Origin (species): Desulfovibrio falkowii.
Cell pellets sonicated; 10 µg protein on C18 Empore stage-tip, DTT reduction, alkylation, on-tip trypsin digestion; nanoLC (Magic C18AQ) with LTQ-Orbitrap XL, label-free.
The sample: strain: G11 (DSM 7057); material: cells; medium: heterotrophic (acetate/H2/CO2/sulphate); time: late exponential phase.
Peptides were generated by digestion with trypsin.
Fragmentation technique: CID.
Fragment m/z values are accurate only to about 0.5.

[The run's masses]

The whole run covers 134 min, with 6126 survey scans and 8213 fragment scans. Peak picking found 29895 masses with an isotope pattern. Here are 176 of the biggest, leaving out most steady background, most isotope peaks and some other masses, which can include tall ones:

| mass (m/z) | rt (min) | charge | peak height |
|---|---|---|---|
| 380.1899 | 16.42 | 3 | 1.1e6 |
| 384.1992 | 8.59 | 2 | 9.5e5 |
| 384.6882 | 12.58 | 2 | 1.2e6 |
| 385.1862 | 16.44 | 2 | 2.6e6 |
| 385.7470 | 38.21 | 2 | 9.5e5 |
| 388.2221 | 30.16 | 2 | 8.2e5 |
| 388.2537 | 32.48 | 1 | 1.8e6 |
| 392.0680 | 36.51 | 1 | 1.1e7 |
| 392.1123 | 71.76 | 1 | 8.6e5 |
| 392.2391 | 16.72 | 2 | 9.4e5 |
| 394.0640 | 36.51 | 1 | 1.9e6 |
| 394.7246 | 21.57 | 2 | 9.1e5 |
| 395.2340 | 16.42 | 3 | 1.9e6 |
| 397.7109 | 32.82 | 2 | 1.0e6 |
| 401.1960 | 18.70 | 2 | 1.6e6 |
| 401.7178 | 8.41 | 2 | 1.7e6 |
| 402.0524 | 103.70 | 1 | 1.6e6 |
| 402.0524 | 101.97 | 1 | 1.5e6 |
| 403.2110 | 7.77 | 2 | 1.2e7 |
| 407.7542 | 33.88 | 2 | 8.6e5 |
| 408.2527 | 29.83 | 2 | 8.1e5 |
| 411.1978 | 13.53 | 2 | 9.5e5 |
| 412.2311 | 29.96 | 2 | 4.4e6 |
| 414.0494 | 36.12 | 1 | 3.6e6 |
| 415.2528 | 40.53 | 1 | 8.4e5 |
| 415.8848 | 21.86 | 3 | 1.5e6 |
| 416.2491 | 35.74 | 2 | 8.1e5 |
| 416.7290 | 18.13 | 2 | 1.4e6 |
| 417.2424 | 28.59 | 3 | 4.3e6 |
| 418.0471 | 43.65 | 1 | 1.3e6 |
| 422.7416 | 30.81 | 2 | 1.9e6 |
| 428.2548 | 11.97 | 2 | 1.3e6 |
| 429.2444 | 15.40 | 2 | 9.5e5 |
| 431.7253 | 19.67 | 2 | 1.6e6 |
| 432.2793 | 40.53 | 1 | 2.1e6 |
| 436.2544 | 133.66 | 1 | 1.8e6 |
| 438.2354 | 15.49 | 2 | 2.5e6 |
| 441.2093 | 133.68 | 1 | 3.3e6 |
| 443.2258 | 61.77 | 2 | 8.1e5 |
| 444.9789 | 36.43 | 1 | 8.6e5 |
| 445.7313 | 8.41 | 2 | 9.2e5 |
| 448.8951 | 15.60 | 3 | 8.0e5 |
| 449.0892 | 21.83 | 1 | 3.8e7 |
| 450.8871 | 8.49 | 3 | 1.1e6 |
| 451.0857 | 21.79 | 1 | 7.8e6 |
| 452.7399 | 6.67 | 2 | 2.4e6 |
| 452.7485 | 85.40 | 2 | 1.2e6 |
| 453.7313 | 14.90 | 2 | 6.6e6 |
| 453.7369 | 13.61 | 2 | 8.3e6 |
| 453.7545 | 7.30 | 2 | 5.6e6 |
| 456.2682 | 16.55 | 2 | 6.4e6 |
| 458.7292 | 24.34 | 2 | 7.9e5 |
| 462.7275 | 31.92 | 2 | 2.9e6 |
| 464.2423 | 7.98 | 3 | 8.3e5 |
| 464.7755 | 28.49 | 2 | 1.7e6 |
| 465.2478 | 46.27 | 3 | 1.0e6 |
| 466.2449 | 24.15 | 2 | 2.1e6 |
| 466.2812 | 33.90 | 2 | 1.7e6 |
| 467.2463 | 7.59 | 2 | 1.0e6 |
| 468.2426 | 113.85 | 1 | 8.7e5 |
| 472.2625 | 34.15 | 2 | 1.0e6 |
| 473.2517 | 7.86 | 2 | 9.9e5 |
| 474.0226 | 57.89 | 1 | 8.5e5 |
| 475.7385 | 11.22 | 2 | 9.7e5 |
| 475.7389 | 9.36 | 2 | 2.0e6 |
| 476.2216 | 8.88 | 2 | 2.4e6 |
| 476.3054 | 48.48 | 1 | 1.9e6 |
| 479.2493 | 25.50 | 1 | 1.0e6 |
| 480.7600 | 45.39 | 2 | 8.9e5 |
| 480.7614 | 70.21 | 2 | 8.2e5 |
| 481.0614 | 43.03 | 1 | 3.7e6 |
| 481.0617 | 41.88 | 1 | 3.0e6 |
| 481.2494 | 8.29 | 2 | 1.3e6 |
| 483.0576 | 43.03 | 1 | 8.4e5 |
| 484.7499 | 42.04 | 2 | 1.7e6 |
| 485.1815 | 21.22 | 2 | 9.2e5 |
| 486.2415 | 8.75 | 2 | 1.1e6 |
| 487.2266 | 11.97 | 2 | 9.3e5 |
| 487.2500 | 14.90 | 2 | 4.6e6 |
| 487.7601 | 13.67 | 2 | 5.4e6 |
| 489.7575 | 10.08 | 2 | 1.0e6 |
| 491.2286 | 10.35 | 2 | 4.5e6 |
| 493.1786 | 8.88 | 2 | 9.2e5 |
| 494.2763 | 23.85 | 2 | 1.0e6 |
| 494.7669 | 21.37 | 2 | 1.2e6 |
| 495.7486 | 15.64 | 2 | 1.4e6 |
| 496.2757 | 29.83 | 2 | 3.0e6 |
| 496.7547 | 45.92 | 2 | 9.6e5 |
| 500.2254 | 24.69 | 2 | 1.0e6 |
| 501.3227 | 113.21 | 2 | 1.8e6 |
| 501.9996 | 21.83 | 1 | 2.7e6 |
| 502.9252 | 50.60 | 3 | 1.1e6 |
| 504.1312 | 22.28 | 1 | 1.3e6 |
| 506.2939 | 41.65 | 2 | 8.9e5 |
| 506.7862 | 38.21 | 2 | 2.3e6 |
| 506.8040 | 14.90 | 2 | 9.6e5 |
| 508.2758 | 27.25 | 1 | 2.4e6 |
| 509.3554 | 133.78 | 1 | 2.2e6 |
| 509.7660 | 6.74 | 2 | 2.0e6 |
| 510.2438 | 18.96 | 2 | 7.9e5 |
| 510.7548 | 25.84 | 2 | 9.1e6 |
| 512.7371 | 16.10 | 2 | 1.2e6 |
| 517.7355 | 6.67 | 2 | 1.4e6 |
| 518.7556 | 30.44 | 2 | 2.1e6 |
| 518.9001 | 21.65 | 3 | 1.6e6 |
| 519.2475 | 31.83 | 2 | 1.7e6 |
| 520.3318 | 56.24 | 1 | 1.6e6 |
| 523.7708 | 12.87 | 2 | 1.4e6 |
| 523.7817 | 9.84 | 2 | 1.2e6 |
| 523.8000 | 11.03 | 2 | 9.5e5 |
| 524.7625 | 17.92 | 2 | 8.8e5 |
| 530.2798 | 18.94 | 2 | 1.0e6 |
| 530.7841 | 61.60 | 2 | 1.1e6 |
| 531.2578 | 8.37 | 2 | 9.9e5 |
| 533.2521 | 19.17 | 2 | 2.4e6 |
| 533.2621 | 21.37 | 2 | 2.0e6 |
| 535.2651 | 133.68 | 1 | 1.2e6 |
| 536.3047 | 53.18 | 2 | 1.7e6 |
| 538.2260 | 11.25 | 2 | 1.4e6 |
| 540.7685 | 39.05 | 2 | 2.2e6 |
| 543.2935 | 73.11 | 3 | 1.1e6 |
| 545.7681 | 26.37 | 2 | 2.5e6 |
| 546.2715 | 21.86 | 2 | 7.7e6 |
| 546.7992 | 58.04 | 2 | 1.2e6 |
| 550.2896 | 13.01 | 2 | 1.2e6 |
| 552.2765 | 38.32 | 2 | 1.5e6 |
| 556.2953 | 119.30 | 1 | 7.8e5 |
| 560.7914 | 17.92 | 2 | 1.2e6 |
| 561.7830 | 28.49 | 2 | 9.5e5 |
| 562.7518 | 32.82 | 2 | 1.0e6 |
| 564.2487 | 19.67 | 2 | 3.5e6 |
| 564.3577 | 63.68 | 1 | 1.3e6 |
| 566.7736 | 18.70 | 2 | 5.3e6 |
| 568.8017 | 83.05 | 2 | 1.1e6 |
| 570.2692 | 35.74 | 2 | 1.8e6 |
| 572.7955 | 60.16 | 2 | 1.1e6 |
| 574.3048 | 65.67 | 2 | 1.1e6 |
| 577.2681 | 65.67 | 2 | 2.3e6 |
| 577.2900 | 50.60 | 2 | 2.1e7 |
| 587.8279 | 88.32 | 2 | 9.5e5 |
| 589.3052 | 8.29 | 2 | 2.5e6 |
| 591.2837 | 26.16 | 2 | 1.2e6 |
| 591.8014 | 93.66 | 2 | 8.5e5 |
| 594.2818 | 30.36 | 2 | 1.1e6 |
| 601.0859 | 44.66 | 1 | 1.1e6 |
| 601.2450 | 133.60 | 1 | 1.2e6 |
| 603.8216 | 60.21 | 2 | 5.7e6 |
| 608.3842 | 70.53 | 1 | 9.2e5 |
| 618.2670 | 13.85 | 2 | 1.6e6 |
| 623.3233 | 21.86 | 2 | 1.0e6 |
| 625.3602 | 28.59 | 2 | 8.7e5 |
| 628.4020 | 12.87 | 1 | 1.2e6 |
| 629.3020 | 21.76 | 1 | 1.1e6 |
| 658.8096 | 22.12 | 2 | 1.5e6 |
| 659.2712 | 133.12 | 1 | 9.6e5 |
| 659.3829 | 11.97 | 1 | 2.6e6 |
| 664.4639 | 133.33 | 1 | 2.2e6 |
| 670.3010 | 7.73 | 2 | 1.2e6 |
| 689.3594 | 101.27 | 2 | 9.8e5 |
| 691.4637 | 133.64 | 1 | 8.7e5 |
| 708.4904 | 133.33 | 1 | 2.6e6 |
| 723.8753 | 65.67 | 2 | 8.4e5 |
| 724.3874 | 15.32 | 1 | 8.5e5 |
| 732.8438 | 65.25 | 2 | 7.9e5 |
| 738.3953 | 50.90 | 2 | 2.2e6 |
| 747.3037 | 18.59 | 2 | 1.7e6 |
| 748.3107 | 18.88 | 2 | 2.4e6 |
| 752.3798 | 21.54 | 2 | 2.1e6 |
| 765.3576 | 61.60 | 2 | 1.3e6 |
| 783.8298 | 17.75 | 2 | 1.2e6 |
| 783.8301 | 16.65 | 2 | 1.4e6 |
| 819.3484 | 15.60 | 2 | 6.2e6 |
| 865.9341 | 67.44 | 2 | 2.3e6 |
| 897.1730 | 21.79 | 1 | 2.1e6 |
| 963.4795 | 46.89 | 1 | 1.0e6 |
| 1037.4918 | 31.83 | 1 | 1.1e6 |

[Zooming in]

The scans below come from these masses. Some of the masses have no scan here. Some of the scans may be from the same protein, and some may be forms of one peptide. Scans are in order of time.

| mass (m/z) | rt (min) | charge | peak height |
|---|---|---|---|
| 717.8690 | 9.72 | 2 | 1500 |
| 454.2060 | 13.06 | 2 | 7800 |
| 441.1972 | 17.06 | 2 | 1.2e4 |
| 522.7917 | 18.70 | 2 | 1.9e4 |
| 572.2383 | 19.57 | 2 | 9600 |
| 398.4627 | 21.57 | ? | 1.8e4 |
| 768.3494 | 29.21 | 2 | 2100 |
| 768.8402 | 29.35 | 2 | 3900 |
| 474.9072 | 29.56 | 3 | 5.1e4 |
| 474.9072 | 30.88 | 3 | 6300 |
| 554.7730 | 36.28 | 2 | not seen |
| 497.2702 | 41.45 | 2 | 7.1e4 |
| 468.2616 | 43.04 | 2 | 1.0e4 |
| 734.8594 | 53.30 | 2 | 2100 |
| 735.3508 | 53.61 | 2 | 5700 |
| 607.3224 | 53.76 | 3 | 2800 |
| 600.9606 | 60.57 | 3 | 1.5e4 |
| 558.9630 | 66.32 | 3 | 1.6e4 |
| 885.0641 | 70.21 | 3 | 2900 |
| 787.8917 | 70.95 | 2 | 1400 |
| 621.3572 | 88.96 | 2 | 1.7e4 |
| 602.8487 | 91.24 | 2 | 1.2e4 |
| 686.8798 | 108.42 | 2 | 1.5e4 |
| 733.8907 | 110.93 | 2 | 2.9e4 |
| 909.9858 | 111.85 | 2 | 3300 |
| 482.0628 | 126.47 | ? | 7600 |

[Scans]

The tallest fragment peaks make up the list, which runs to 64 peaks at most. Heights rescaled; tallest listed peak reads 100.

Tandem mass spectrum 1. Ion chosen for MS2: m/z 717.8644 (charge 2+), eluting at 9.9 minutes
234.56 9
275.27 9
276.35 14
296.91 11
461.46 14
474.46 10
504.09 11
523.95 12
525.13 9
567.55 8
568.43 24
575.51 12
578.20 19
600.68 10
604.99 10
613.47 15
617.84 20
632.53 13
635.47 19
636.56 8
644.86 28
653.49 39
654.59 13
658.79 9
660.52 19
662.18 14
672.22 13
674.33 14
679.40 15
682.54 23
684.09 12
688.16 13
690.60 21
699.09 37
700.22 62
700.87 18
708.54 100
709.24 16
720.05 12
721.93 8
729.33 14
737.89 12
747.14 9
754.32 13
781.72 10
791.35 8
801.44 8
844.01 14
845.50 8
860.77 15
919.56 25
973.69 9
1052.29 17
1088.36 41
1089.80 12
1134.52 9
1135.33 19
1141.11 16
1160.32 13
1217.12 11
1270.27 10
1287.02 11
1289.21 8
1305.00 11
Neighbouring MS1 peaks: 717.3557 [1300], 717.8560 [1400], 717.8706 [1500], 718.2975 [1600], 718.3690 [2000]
Peaks accounted for: no ion series assigned
Proposed peptide: no peptide assigned

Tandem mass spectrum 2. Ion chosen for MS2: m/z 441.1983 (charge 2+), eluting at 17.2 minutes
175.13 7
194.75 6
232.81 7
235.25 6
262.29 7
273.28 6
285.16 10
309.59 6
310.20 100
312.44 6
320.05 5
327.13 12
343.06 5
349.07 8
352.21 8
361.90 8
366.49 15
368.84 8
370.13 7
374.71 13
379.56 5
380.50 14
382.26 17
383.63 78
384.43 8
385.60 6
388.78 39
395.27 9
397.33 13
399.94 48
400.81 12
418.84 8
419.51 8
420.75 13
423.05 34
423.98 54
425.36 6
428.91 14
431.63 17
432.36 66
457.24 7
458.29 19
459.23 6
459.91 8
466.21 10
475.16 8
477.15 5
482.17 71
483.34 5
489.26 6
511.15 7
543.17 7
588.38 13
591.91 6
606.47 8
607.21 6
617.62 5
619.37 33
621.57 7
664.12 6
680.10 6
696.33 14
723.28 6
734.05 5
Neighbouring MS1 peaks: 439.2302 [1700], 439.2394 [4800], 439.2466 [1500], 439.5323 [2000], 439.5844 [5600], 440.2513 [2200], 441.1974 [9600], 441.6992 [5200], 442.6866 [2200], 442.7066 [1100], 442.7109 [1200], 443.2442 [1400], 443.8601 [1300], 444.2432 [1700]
Peaks accounted for: y1 +R at 175.13, y2 +S at 262.29, y3 +Y at 425.36, y4 +G at 482.17, y5 +H at 619.37, y5^2 at 310.20, y6^2 +F at 383.63, b3 +DFH at 399.94, b4 +G at 457.24, b3-H2O at 382.26, parent-H2O^2 at 432.36, b3+i at 400.81, y4+i at 483.34
Proposed peptide: DFHGYSR
Match confidence: very high, 99%
Also possible: n/a
Protein: FprA family A-type flavoprotein (Defa_01770, A0ABQ0E4L8)

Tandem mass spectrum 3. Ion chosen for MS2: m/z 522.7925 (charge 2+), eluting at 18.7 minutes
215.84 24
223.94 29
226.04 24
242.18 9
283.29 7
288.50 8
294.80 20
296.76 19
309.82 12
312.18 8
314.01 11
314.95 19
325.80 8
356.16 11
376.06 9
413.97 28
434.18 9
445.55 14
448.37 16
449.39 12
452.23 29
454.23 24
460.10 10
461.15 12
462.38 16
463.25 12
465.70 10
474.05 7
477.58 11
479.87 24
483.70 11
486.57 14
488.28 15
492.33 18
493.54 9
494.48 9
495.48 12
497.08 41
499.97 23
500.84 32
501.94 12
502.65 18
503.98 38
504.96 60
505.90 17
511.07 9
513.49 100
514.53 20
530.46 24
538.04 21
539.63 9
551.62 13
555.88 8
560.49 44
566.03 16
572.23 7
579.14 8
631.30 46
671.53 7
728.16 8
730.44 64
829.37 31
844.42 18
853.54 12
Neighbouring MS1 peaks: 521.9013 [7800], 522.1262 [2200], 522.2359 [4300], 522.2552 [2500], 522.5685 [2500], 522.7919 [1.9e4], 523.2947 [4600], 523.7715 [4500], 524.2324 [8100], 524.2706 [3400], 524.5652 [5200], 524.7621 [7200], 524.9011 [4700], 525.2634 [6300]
Peaks accounted for: y6 at 631.30, y7 +V at 730.44, y8 +V at 829.37, b2 +SQ at 215.84, b3 +V at 314.95, b4 +V at 413.97, b6 +TG at 572.23, b5-H2O at 497.08, parent-H2O^2 at 513.49
Proposed peptide: SQVVTGNAIR
Match confidence: very high, 99%
Also possible: n/a
Protein: Molybdopterin-dependent oxidoreductase (Defa_03730, A0ABQ0E5A0)

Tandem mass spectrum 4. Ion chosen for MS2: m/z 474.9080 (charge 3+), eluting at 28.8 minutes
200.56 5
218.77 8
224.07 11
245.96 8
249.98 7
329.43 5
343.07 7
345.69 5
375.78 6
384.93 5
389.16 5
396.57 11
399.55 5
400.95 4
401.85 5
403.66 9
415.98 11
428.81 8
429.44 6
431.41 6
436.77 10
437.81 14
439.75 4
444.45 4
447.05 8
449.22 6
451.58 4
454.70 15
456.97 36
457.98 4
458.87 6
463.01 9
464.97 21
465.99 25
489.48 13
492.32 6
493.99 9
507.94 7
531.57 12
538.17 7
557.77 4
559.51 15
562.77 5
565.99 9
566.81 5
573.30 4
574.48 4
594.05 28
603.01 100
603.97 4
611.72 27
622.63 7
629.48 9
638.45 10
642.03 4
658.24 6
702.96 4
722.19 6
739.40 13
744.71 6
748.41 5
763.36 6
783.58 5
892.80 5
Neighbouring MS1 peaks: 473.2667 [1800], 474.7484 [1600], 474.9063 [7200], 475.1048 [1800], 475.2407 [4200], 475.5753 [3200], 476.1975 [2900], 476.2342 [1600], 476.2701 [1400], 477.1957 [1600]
Peaks accounted for: y10^2 at 559.51, y11^2 +S at 603.01, y12^2 +A at 638.45, y9-H2O^2 at 493.99
Proposed peptide: FASLEKTDPEASK
Match confidence: high, 90%
Also possible: n/a
Protein: Pyruvate:ferredoxin oxidoreductase (nifJ, A0ABQ0EAY1)

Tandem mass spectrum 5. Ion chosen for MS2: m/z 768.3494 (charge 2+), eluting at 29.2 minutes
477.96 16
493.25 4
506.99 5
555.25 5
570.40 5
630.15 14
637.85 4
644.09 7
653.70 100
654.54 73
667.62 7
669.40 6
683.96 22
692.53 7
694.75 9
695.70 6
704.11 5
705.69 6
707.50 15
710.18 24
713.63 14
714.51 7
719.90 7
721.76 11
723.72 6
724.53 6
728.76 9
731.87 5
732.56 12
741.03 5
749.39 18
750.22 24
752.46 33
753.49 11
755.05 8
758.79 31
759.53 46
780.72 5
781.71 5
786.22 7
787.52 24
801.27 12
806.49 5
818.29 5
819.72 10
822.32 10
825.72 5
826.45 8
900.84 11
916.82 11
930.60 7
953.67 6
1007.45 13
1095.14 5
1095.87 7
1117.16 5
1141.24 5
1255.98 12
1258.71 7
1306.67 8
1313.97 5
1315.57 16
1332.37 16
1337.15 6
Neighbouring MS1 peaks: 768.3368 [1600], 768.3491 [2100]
Peaks accounted for: y6 at 710.18, y10 at 1258.71, y10^2 at 630.15, b4 at 570.40, b6 +QQ at 826.45, b10 at 1332.37, b10-NH3 at 1315.57, parent-H2O^2 at 759.53
Proposed peptide: YNYEQQQNYTGK
Match confidence: high, 90%
Also possible: n/a
Protein: Molybdopterin-dependent oxidoreductase (Defa_03730, A0ABQ0E5A0)

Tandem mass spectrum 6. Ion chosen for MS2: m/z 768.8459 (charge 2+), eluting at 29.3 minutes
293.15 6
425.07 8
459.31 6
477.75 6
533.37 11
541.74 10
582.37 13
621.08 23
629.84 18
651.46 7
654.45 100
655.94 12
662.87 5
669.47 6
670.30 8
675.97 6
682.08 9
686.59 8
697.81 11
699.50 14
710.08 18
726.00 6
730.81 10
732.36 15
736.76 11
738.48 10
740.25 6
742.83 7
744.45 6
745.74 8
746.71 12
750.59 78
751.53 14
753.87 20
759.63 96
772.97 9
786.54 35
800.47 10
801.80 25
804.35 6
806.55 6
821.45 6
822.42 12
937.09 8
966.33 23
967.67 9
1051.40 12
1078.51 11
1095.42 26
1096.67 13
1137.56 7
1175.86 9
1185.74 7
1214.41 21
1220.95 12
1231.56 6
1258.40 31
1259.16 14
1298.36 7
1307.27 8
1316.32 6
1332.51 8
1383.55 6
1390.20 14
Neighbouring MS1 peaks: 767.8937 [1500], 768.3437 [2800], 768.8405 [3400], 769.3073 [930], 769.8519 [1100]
Peaks accounted for: y5 at 582.37, y6 +Q at 710.08, y8 +QQ at 966.33, y9 +E at 1095.42, y10 +Y at 1258.40, y10^2 at 629.84, b9 at 1231.56, b10 +T at 1332.51, y7-NH3 at 821.45, b8-NH3 at 1051.40, b9-NH3 at 1214.41, a5 at 670.30, parent-H2O^2 at 759.63
Proposed peptide: YNYEQQQNYTGK via the M+1 peak
Match confidence: very high, 99%
Also possible: n/a
Protein: Molybdopterin-dependent oxidoreductase (Defa_03730, A0ABQ0E5A0)

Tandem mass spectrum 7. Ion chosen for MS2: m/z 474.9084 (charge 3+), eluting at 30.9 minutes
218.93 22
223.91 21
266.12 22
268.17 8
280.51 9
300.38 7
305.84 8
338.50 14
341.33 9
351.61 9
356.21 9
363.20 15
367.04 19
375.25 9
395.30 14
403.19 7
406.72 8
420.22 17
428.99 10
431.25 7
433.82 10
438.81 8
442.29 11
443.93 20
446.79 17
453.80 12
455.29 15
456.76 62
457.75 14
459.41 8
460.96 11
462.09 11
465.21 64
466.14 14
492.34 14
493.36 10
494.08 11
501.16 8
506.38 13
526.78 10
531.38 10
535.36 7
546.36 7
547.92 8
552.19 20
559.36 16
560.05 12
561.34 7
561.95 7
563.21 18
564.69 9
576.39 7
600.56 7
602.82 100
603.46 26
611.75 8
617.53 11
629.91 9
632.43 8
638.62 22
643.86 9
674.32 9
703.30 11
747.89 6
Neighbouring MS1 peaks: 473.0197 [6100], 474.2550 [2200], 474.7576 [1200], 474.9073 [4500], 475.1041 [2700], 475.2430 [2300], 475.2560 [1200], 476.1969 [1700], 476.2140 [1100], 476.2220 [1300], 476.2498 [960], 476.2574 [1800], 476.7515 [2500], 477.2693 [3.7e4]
Peaks accounted for: y5 at 531.38, y10^2 at 559.36, y11^2 +S at 602.82, b8^2 at 446.79, b10^2 +PE at 560.05, y12^2 or b12^2 at 638.62
Proposed peptide: FASLEKTDPEASK
Match confidence: very high, 98%
Also possible: n/a
Protein: Pyruvate:ferredoxin oxidoreductase (nifJ, A0ABQ0EAY1)

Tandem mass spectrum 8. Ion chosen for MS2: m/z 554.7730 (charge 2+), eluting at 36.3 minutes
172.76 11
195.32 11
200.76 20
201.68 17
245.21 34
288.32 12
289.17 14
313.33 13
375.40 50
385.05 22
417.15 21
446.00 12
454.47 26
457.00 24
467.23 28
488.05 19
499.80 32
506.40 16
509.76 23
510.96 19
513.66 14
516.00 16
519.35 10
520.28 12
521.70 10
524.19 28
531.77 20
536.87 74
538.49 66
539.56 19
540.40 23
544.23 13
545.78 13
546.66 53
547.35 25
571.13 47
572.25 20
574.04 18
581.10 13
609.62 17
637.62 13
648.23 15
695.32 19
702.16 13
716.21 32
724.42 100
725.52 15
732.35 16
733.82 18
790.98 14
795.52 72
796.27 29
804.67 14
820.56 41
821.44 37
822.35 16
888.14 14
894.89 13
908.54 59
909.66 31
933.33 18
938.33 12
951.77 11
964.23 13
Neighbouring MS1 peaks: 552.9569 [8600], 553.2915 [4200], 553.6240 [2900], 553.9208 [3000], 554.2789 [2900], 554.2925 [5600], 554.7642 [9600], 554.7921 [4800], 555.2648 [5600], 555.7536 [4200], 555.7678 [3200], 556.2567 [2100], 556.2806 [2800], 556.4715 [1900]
Peaks accounted for: y3 +AER at 375.40, y4 +Y at 538.49, y6 +DA at 724.42, y7 +A at 795.52, y8 +L at 908.54, y9^2 +E at 519.35, b6 at 571.13, parent-H2O^2 at 545.78, parent-NH3^2 at 546.66, y4+i at 539.56, b6+i at 572.25, y6+i at 725.52, y8+i at 909.66
Proposed peptide: AELADAYAER
Match confidence: high, 90%
Also possible: n/a
Protein: Pyruvate:ferredoxin oxidoreductase (nifJ, A0ABQ0EAY1)

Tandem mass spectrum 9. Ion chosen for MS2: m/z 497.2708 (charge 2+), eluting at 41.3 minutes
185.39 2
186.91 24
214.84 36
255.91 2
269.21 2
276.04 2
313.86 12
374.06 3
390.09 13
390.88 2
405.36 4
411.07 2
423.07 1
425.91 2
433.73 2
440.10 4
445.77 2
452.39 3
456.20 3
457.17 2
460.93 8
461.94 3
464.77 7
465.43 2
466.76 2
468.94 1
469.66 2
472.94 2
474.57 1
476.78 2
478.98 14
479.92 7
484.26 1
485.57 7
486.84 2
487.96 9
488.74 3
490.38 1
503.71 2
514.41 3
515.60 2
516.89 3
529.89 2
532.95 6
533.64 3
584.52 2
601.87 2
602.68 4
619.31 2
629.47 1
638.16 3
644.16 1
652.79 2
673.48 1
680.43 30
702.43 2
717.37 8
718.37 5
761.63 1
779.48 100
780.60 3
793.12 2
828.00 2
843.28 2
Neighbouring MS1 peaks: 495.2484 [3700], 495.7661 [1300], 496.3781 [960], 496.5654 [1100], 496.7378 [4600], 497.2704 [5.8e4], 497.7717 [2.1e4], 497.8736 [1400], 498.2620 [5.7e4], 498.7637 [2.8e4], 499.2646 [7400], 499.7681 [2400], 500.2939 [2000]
Peaks accounted for: y2 +TR at 276.04, y3 +E at 405.36, y5 +FQ at 680.43, y6 +V at 779.48, y6^2 at 390.09, b2 +TI at 214.84, b3 +V at 313.86, a2 at 186.91, parent-H2O^2 at 487.96, y6+i at 780.60
Proposed peptide: TIVFQETR
Match confidence: very high, 98%
Also possible: n/a
Protein: FprA family A-type flavoprotein (Defa_01770, A0ABQ0E4L8)

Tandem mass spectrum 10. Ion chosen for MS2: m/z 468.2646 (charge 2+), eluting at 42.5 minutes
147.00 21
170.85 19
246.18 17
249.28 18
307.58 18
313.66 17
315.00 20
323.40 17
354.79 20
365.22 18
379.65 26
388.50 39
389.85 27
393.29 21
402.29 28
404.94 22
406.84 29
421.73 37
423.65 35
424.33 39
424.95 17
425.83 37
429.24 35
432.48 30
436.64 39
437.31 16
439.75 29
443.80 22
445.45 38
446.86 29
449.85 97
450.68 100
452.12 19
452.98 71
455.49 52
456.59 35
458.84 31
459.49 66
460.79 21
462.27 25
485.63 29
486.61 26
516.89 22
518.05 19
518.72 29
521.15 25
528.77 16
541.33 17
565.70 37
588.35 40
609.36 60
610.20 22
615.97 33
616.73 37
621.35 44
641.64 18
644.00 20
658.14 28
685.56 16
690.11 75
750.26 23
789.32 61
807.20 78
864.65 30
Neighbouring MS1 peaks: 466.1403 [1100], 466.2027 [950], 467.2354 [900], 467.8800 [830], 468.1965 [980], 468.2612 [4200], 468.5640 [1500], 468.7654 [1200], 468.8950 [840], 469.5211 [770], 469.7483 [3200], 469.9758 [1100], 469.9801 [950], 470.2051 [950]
Peaks accounted for: y1 +K at 147.00, y2 +V at 246.18, y5 +YLV at 621.35, y6 +E at 750.26, y7 +G at 807.20, y8 +G at 864.65, b4 at 315.00, b7 +YLV at 690.11, b8 +V at 789.32, parent-H2O^2 at 459.49
Proposed peptide: AGGEYLVVK
Match confidence: very high, 98%
Also possible: n/a
Protein: Large ribosomal subunit protein uL10 (rplJ, A0ABQ0E692)

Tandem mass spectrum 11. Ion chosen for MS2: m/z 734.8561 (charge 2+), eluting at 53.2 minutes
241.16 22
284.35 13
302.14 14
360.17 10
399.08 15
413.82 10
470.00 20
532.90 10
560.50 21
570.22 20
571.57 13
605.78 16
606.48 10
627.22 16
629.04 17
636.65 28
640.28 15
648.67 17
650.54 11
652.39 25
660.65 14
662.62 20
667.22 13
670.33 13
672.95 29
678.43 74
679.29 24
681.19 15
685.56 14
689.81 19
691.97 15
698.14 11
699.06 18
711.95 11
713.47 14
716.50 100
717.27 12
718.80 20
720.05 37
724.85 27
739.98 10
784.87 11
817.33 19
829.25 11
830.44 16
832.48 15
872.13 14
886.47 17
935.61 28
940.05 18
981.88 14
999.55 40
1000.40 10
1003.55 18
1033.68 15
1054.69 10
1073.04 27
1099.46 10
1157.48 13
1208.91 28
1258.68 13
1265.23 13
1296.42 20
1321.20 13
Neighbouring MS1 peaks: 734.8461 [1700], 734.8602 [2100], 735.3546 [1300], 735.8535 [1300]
Peaks accounted for: y7 at 829.25, y10 +WDQ at 1258.68, y11^2 +P at 678.43, b5 at 640.28, b8 +GC[+71.0371]Q at 999.55, b8+i at 1000.40
Proposed peptide: IPWDQGC[+71.0371]QPTPR
Match confidence: high, 90%
Also possible: n/a

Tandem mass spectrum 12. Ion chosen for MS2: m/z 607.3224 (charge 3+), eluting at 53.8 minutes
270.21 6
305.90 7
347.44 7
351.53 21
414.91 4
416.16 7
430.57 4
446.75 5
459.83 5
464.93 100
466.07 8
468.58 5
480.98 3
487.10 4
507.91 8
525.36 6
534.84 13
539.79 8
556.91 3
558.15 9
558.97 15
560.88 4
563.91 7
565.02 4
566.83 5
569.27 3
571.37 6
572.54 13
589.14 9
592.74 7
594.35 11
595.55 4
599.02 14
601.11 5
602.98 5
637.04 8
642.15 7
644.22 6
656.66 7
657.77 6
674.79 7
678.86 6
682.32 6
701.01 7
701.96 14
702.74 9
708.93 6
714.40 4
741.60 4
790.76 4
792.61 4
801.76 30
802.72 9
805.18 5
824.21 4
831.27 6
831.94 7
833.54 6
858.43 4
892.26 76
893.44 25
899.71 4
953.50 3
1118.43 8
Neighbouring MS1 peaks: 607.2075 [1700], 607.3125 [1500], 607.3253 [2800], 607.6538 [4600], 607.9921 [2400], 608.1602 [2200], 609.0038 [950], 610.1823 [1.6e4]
Peaks accounted for: y6^2 at 351.53, y7 +E at 831.27, y8^2 +P at 464.93, y10^2 +TD at 572.54, y11^2 +K at 637.04, y14^2 +SLE at 801.76, y14^3 at 534.84, b8 at 892.26, b8^2 at 446.75, b10 +PE at 1118.43, b8+i at 893.44
Proposed peptide: FASLEKTDPEASKQLR
Match confidence: very high, 99%
Also possible: n/a
Protein: Pyruvate:ferredoxin oxidoreductase (nifJ, A0ABQ0EAY1)

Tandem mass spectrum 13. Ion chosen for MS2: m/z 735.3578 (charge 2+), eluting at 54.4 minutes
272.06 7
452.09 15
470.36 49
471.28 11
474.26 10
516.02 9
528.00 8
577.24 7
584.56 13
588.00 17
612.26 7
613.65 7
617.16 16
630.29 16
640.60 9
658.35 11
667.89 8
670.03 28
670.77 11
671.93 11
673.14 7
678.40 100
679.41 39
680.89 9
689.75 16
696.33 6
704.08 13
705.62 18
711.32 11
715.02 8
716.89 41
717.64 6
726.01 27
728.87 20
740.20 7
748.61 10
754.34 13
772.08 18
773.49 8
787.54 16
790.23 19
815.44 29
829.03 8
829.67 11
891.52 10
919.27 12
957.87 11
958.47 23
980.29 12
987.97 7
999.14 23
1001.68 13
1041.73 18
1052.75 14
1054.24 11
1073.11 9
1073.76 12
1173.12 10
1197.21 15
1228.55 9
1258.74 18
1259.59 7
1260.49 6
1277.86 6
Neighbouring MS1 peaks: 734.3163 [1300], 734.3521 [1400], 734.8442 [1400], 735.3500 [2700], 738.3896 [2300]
Peaks accounted for: y2 +PR at 272.06, y6 at 772.08, y7 +G at 829.03, y11^2 at 678.40, b8 at 999.14, b10 +PT at 1197.21, y4-H2O at 452.09, y9-H2O at 1054.24, a5 at 612.26, y4 or y8-H2O^2 at 470.36
Proposed peptide: IPWDQGC[+71.0371]QPTPR via the M+1 peak
Match confidence: very high, 98%
Also possible: n/a

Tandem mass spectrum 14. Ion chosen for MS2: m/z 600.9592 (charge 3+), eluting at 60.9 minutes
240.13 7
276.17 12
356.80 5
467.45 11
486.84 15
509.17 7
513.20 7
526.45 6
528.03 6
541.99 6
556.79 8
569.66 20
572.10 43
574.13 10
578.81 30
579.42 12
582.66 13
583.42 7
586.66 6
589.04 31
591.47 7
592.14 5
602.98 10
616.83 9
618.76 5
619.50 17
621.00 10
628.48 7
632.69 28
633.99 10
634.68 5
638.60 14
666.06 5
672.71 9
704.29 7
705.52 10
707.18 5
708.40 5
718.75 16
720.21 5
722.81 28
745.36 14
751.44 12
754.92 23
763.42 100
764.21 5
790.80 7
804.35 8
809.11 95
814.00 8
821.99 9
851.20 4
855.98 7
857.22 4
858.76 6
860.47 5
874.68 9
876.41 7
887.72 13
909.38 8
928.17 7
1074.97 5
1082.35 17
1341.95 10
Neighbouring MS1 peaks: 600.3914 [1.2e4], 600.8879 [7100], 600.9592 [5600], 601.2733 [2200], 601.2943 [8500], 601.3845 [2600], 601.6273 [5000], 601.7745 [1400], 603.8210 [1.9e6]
Peaks accounted for: y2 +EK at 276.17, y6 at 745.36, y12^2 at 722.81, y13^2 +G at 751.44, y14^2 +D at 809.11, y15^3 +P at 572.10, b14^2 at 763.42, b8-H2O at 804.35, b9-NH3 at 876.41
Proposed peptide: SPDGSTYNAYLIKDEK
Match confidence: very high, 99%
Also possible: n/a
Protein: FprA family A-type flavoprotein (Defa_01770, A0ABQ0E4L8)

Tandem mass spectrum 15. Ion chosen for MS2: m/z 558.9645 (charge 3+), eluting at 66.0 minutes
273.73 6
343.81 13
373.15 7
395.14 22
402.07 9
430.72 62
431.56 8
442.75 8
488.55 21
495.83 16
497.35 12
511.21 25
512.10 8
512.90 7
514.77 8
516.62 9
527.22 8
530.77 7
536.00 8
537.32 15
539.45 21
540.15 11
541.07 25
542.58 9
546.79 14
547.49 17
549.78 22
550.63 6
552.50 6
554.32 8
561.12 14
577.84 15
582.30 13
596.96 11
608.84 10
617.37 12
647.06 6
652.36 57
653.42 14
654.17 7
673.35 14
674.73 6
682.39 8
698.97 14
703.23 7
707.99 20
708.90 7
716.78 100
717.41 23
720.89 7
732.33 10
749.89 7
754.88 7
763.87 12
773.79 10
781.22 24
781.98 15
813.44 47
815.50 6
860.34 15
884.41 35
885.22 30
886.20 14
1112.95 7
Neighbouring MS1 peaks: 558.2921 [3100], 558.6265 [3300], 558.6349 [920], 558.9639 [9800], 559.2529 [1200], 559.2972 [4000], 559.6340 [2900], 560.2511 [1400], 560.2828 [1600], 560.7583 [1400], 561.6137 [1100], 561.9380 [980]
Peaks accounted for: y12^2 at 652.36, y13^2 +E at 716.78, b7 at 813.44
Proposed peptide: IEEALKEEGISSELK
Match confidence: high, 95%
Also possible: n/a
Protein: Pyruvate:ferredoxin oxidoreductase (nifJ, A0ABQ0EAY1)

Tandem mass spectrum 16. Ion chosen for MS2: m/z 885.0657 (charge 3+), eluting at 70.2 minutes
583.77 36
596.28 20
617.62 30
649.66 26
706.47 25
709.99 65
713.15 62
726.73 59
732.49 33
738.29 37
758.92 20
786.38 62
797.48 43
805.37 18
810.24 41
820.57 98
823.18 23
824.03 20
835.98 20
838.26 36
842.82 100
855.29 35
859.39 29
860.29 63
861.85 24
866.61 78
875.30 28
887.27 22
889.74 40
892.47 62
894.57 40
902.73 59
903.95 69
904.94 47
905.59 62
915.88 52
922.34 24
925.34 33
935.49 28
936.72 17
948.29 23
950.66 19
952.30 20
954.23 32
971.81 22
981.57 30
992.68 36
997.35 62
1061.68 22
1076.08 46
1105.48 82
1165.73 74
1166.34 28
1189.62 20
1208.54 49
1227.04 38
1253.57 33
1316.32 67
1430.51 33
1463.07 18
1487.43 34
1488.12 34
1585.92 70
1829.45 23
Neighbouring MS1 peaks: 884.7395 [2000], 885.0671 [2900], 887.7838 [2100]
Peaks accounted for: y8 at 894.57, y10 +PC[+71.0371] at 1165.73, y13^2 +PSN at 732.49, y17^2 at 997.35, y19^2 +SE at 1105.48, y21^2 +LE at 1227.04, b8 at 948.29, b10 +KL at 1189.62, b16^2 at 915.88, b22^2 at 1253.57, y7-H2O at 805.37
Proposed peptide: SLLESEDC[+71.0371]KLPSNPC[+71.0371]ATTNAC[+71.0371]DK via the M+1 peak
Match confidence: high, 95%
Also possible: n/a

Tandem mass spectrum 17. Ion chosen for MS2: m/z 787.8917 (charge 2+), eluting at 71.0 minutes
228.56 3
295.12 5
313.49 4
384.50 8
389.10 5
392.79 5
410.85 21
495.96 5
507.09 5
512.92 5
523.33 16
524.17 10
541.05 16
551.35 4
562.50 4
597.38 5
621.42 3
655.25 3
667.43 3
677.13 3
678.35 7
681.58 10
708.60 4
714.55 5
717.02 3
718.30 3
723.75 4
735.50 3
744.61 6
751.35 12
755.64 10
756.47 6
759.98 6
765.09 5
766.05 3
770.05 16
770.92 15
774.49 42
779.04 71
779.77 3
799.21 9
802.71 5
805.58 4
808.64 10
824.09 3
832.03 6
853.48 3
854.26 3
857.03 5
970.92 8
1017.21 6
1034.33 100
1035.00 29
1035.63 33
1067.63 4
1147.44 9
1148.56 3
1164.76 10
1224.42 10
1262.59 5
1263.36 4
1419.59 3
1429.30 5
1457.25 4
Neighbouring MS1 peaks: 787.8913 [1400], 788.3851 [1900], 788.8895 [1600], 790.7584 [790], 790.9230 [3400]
Peaks accounted for: y6 at 677.13, y7 +P at 774.49, y9 +PY at 1034.33, y10 +L at 1147.44, y11 +D at 1262.59, y12^2 +A at 667.43, y13^2 +L at 723.75, b5 at 541.05, b3-H2O at 295.12, b4-NH3 at 410.85, b5-H2O at 523.33, parent-H2O^2 at 779.04, y10+i at 1148.56
Proposed peptide: QLADLPYPDANETK
Match confidence: very high, 99%
Also possible: n/a
Protein: Pyruvate:ferredoxin oxidoreductase (nifJ, A0ABQ0EAY1)

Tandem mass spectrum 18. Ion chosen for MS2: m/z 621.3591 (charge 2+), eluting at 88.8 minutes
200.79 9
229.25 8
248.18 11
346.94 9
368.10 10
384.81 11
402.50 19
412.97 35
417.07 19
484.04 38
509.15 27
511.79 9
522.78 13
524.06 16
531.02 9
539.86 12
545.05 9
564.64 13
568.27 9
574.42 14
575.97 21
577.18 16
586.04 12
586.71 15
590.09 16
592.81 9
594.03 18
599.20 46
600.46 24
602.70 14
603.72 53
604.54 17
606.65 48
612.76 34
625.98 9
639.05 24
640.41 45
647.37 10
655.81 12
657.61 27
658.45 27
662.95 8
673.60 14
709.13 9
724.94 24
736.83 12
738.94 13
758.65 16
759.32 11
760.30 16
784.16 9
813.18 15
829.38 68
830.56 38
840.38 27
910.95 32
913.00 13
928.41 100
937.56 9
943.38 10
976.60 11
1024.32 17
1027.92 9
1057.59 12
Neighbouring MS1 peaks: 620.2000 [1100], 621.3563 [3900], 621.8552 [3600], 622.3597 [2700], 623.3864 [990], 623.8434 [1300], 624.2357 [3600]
Peaks accounted for: y8 at 829.38, y9 +V at 928.41, y10 +E at 1057.59, b4 at 412.97, b5 +A at 484.04, b8 +QID at 840.38, b10 +AL at 1024.32, y8+i at 830.56
Proposed peptide: ALEVAQIDALAK
Match confidence: very high, 99%
Also possible: n/a
Protein: Large ribosomal subunit protein uL10 (rplJ, A0ABQ0E692)

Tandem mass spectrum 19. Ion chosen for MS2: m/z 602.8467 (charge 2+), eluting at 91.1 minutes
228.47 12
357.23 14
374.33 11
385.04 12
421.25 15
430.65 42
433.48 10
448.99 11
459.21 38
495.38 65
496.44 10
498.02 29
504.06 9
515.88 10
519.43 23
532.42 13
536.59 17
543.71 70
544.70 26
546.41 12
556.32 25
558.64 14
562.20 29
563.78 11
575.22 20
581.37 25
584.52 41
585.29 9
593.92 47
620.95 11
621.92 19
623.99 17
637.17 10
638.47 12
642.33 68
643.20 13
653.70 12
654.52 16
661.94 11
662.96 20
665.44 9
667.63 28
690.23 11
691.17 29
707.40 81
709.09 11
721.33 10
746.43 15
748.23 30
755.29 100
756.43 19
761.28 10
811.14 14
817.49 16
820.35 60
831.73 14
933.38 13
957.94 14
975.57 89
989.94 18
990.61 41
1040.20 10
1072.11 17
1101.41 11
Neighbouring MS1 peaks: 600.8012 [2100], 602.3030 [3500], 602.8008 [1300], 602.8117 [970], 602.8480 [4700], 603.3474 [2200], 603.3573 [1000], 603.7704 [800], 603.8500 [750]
Peaks accounted for: y4 at 459.21, y6 +TF at 707.40, y7 +I at 820.35, y8 +L at 933.38, y9 +G at 990.61, y10^2 +T at 546.41, b4 at 385.04, b7 +ITF at 746.43, b6-H2O at 581.37, a4 at 357.23, parent-H2O^2 at 593.92
Proposed peptide: ITGLITFPTNK
Match confidence: very high, 99%
Also possible: n/a
Protein: Molybdopterin-dependent oxidoreductase (Defa_03730, A0ABQ0E5A0)

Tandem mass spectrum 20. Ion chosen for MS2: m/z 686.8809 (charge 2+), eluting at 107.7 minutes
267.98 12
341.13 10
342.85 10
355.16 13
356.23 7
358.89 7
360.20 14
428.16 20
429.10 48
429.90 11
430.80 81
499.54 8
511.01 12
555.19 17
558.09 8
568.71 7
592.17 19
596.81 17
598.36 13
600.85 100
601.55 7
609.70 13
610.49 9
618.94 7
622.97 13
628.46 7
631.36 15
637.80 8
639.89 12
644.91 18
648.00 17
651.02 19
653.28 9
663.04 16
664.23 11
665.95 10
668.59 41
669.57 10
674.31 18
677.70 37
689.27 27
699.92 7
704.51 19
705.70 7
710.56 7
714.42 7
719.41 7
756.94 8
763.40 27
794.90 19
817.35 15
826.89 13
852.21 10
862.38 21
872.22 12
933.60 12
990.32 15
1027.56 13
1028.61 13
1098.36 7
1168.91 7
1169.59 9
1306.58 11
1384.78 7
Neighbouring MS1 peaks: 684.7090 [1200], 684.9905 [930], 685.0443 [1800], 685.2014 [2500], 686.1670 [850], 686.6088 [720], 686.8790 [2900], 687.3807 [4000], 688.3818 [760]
Peaks accounted for: y8 at 763.40, y9 +V at 862.38, y10 +A at 933.60, y11 +G at 990.32, y13^2 +PL at 600.85, b6 at 511.01, b11 at 1027.56, b12 +A at 1098.36, b13 +A at 1169.59, b7-H2O at 592.17, a4 at 355.16, parent-H2O^2 at 677.70
Proposed peptide: ATPLGAVAQFAAAGK
Match confidence: very high, 99%
Also possible: n/a
Protein: Pyruvate:ferredoxin oxidoreductase (nifJ, A0ABQ0EAY1)

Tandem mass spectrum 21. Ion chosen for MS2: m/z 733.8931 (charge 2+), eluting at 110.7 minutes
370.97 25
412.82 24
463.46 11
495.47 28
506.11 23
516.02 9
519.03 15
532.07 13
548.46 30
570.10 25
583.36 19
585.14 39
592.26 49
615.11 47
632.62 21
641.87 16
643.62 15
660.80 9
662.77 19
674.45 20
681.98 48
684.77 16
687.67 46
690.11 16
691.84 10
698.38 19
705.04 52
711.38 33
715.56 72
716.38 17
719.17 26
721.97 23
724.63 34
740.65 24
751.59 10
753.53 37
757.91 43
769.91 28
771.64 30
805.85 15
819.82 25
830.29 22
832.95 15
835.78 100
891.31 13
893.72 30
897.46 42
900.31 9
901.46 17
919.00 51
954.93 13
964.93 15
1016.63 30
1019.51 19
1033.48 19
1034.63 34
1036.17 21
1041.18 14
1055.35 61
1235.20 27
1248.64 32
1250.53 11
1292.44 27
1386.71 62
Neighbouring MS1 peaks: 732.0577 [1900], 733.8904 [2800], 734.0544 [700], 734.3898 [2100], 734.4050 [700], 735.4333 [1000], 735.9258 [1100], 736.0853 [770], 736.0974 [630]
Peaks accounted for: y4 at 548.46, y6 +YW at 897.46, y8 +TG at 1055.35, y9^2 +Q at 592.26, y10^2 +V at 641.87, b9 at 1016.63, b5-H2O at 495.47, b8-H2O at 901.46, parent-H2O^2 at 724.63
Proposed peptide: LAVQTGYWPLYR
Match confidence: very high, 99%
Also possible: n/a
Protein: Pyruvate:ferredoxin oxidoreductase (nifJ, A0ABQ0EAY1)

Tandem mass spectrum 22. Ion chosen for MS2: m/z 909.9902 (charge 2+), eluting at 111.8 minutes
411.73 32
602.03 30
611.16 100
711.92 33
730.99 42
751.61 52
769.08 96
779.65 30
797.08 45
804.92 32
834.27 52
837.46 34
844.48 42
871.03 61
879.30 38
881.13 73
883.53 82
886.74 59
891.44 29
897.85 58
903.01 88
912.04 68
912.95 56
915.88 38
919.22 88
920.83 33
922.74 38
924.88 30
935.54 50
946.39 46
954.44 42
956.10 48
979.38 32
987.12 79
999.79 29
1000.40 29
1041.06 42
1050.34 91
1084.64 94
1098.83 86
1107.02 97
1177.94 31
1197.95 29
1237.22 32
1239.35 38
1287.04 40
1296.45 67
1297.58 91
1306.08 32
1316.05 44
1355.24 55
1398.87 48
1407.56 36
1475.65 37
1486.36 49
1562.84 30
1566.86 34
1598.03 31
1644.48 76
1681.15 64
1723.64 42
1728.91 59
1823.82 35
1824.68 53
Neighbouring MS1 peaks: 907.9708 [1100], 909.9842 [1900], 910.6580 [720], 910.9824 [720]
Peaks accounted for: y9 at 903.01, y10 +F at 1050.34, b7 at 769.08, b14 at 1486.36, b16 +SA at 1644.48
Proposed peptide: LLISNDIFGQNIASSAR
Match confidence: high, 90%
Also possible: n/a
Protein: FprA family A-type flavoprotein (Defa_01770, A0ABQ0E4L8)

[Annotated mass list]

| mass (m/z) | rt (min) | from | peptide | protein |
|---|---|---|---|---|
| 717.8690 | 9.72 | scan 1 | not assigned | - |
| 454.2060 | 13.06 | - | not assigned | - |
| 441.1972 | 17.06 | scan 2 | DFHGYSR | FprA family A-type flavoprotein (A0ABQ0E4L8) |
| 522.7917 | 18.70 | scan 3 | SQVVTGNAIR | Molybdopterin-dependent oxidoreductase (A0ABQ0E5A0) |
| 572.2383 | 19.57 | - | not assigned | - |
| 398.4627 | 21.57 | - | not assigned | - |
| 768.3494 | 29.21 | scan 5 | YNYEQQQNYTGK | Molybdopterin-dependent oxidoreductase (A0ABQ0E5A0) |
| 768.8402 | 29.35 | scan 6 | YNYEQQQNYTGK via the M+1 peak | Molybdopterin-dependent oxidoreductase (A0ABQ0E5A0) |
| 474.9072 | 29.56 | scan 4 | FASLEKTDPEASK | nifJ |
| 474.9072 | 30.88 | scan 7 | FASLEKTDPEASK | nifJ |
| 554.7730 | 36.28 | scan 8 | AELADAYAER | nifJ |
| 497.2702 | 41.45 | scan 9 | TIVFQETR | FprA family A-type flavoprotein (A0ABQ0E4L8) |
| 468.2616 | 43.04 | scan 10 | AGGEYLVVK | rplJ |
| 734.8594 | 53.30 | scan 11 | IPWDQGC[+71.0371]QPTPR | - |
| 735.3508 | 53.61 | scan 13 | IPWDQGC[+71.0371]QPTPR via the M+1 peak | - |
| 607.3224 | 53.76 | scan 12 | FASLEKTDPEASKQLR | nifJ |
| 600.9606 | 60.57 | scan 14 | SPDGSTYNAYLIKDEK | FprA family A-type flavoprotein (A0ABQ0E4L8) |
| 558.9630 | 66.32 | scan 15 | IEEALKEEGISSELK | nifJ |
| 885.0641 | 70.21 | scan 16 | SLLESEDC[+71.0371]KLPSNPC[+71.0371]ATTNAC[+71.0371]DK via the M+1 peak | - |
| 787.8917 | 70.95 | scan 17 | QLADLPYPDANETK | nifJ |
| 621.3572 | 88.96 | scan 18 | ALEVAQIDALAK | rplJ |
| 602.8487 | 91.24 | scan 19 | ITGLITFPTNK | Molybdopterin-dependent oxidoreductase (A0ABQ0E5A0) |
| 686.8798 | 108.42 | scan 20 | ATPLGAVAQFAAAGK | nifJ |
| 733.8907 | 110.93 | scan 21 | LAVQTGYWPLYR | nifJ |
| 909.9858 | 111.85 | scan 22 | LLISNDIFGQNIASSAR | FprA family A-type flavoprotein (A0ABQ0E4L8) |
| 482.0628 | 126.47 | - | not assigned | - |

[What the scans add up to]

- Scans 2, 9, 14 and 22: 4 peptides of FprA family A-type flavoprotein (Defa_01770, A0ABQ0E4L8). These scans cover residues 22-44, 136-143 and 160-176 of its 402 residues.
- Scans 3, 5, 6 and 19: 3 peptides of Molybdopterin-dependent oxidoreductase (Defa_03730, A0ABQ0E5A0). These scans cover residues 251-261, 450-461 and 702-711 of its 907 residues.
- Scans 4, 7, 8, 12, 15, 17, 20 and 21: 7 peptides of Pyruvate:ferredoxin oxidoreductase (nifJ, A0ABQ0EAY1). These scans cover residues 893-907, 1004-1018, 1089-1100, 1134-1159 and 1165-1178 of its 1178 residues.
- Scans 10 and 18: 2 peptides of Large ribosomal subunit protein uL10 (rplJ, A0ABQ0E692). These scans cover residues 46-54 and 115-126 of its 174 residues.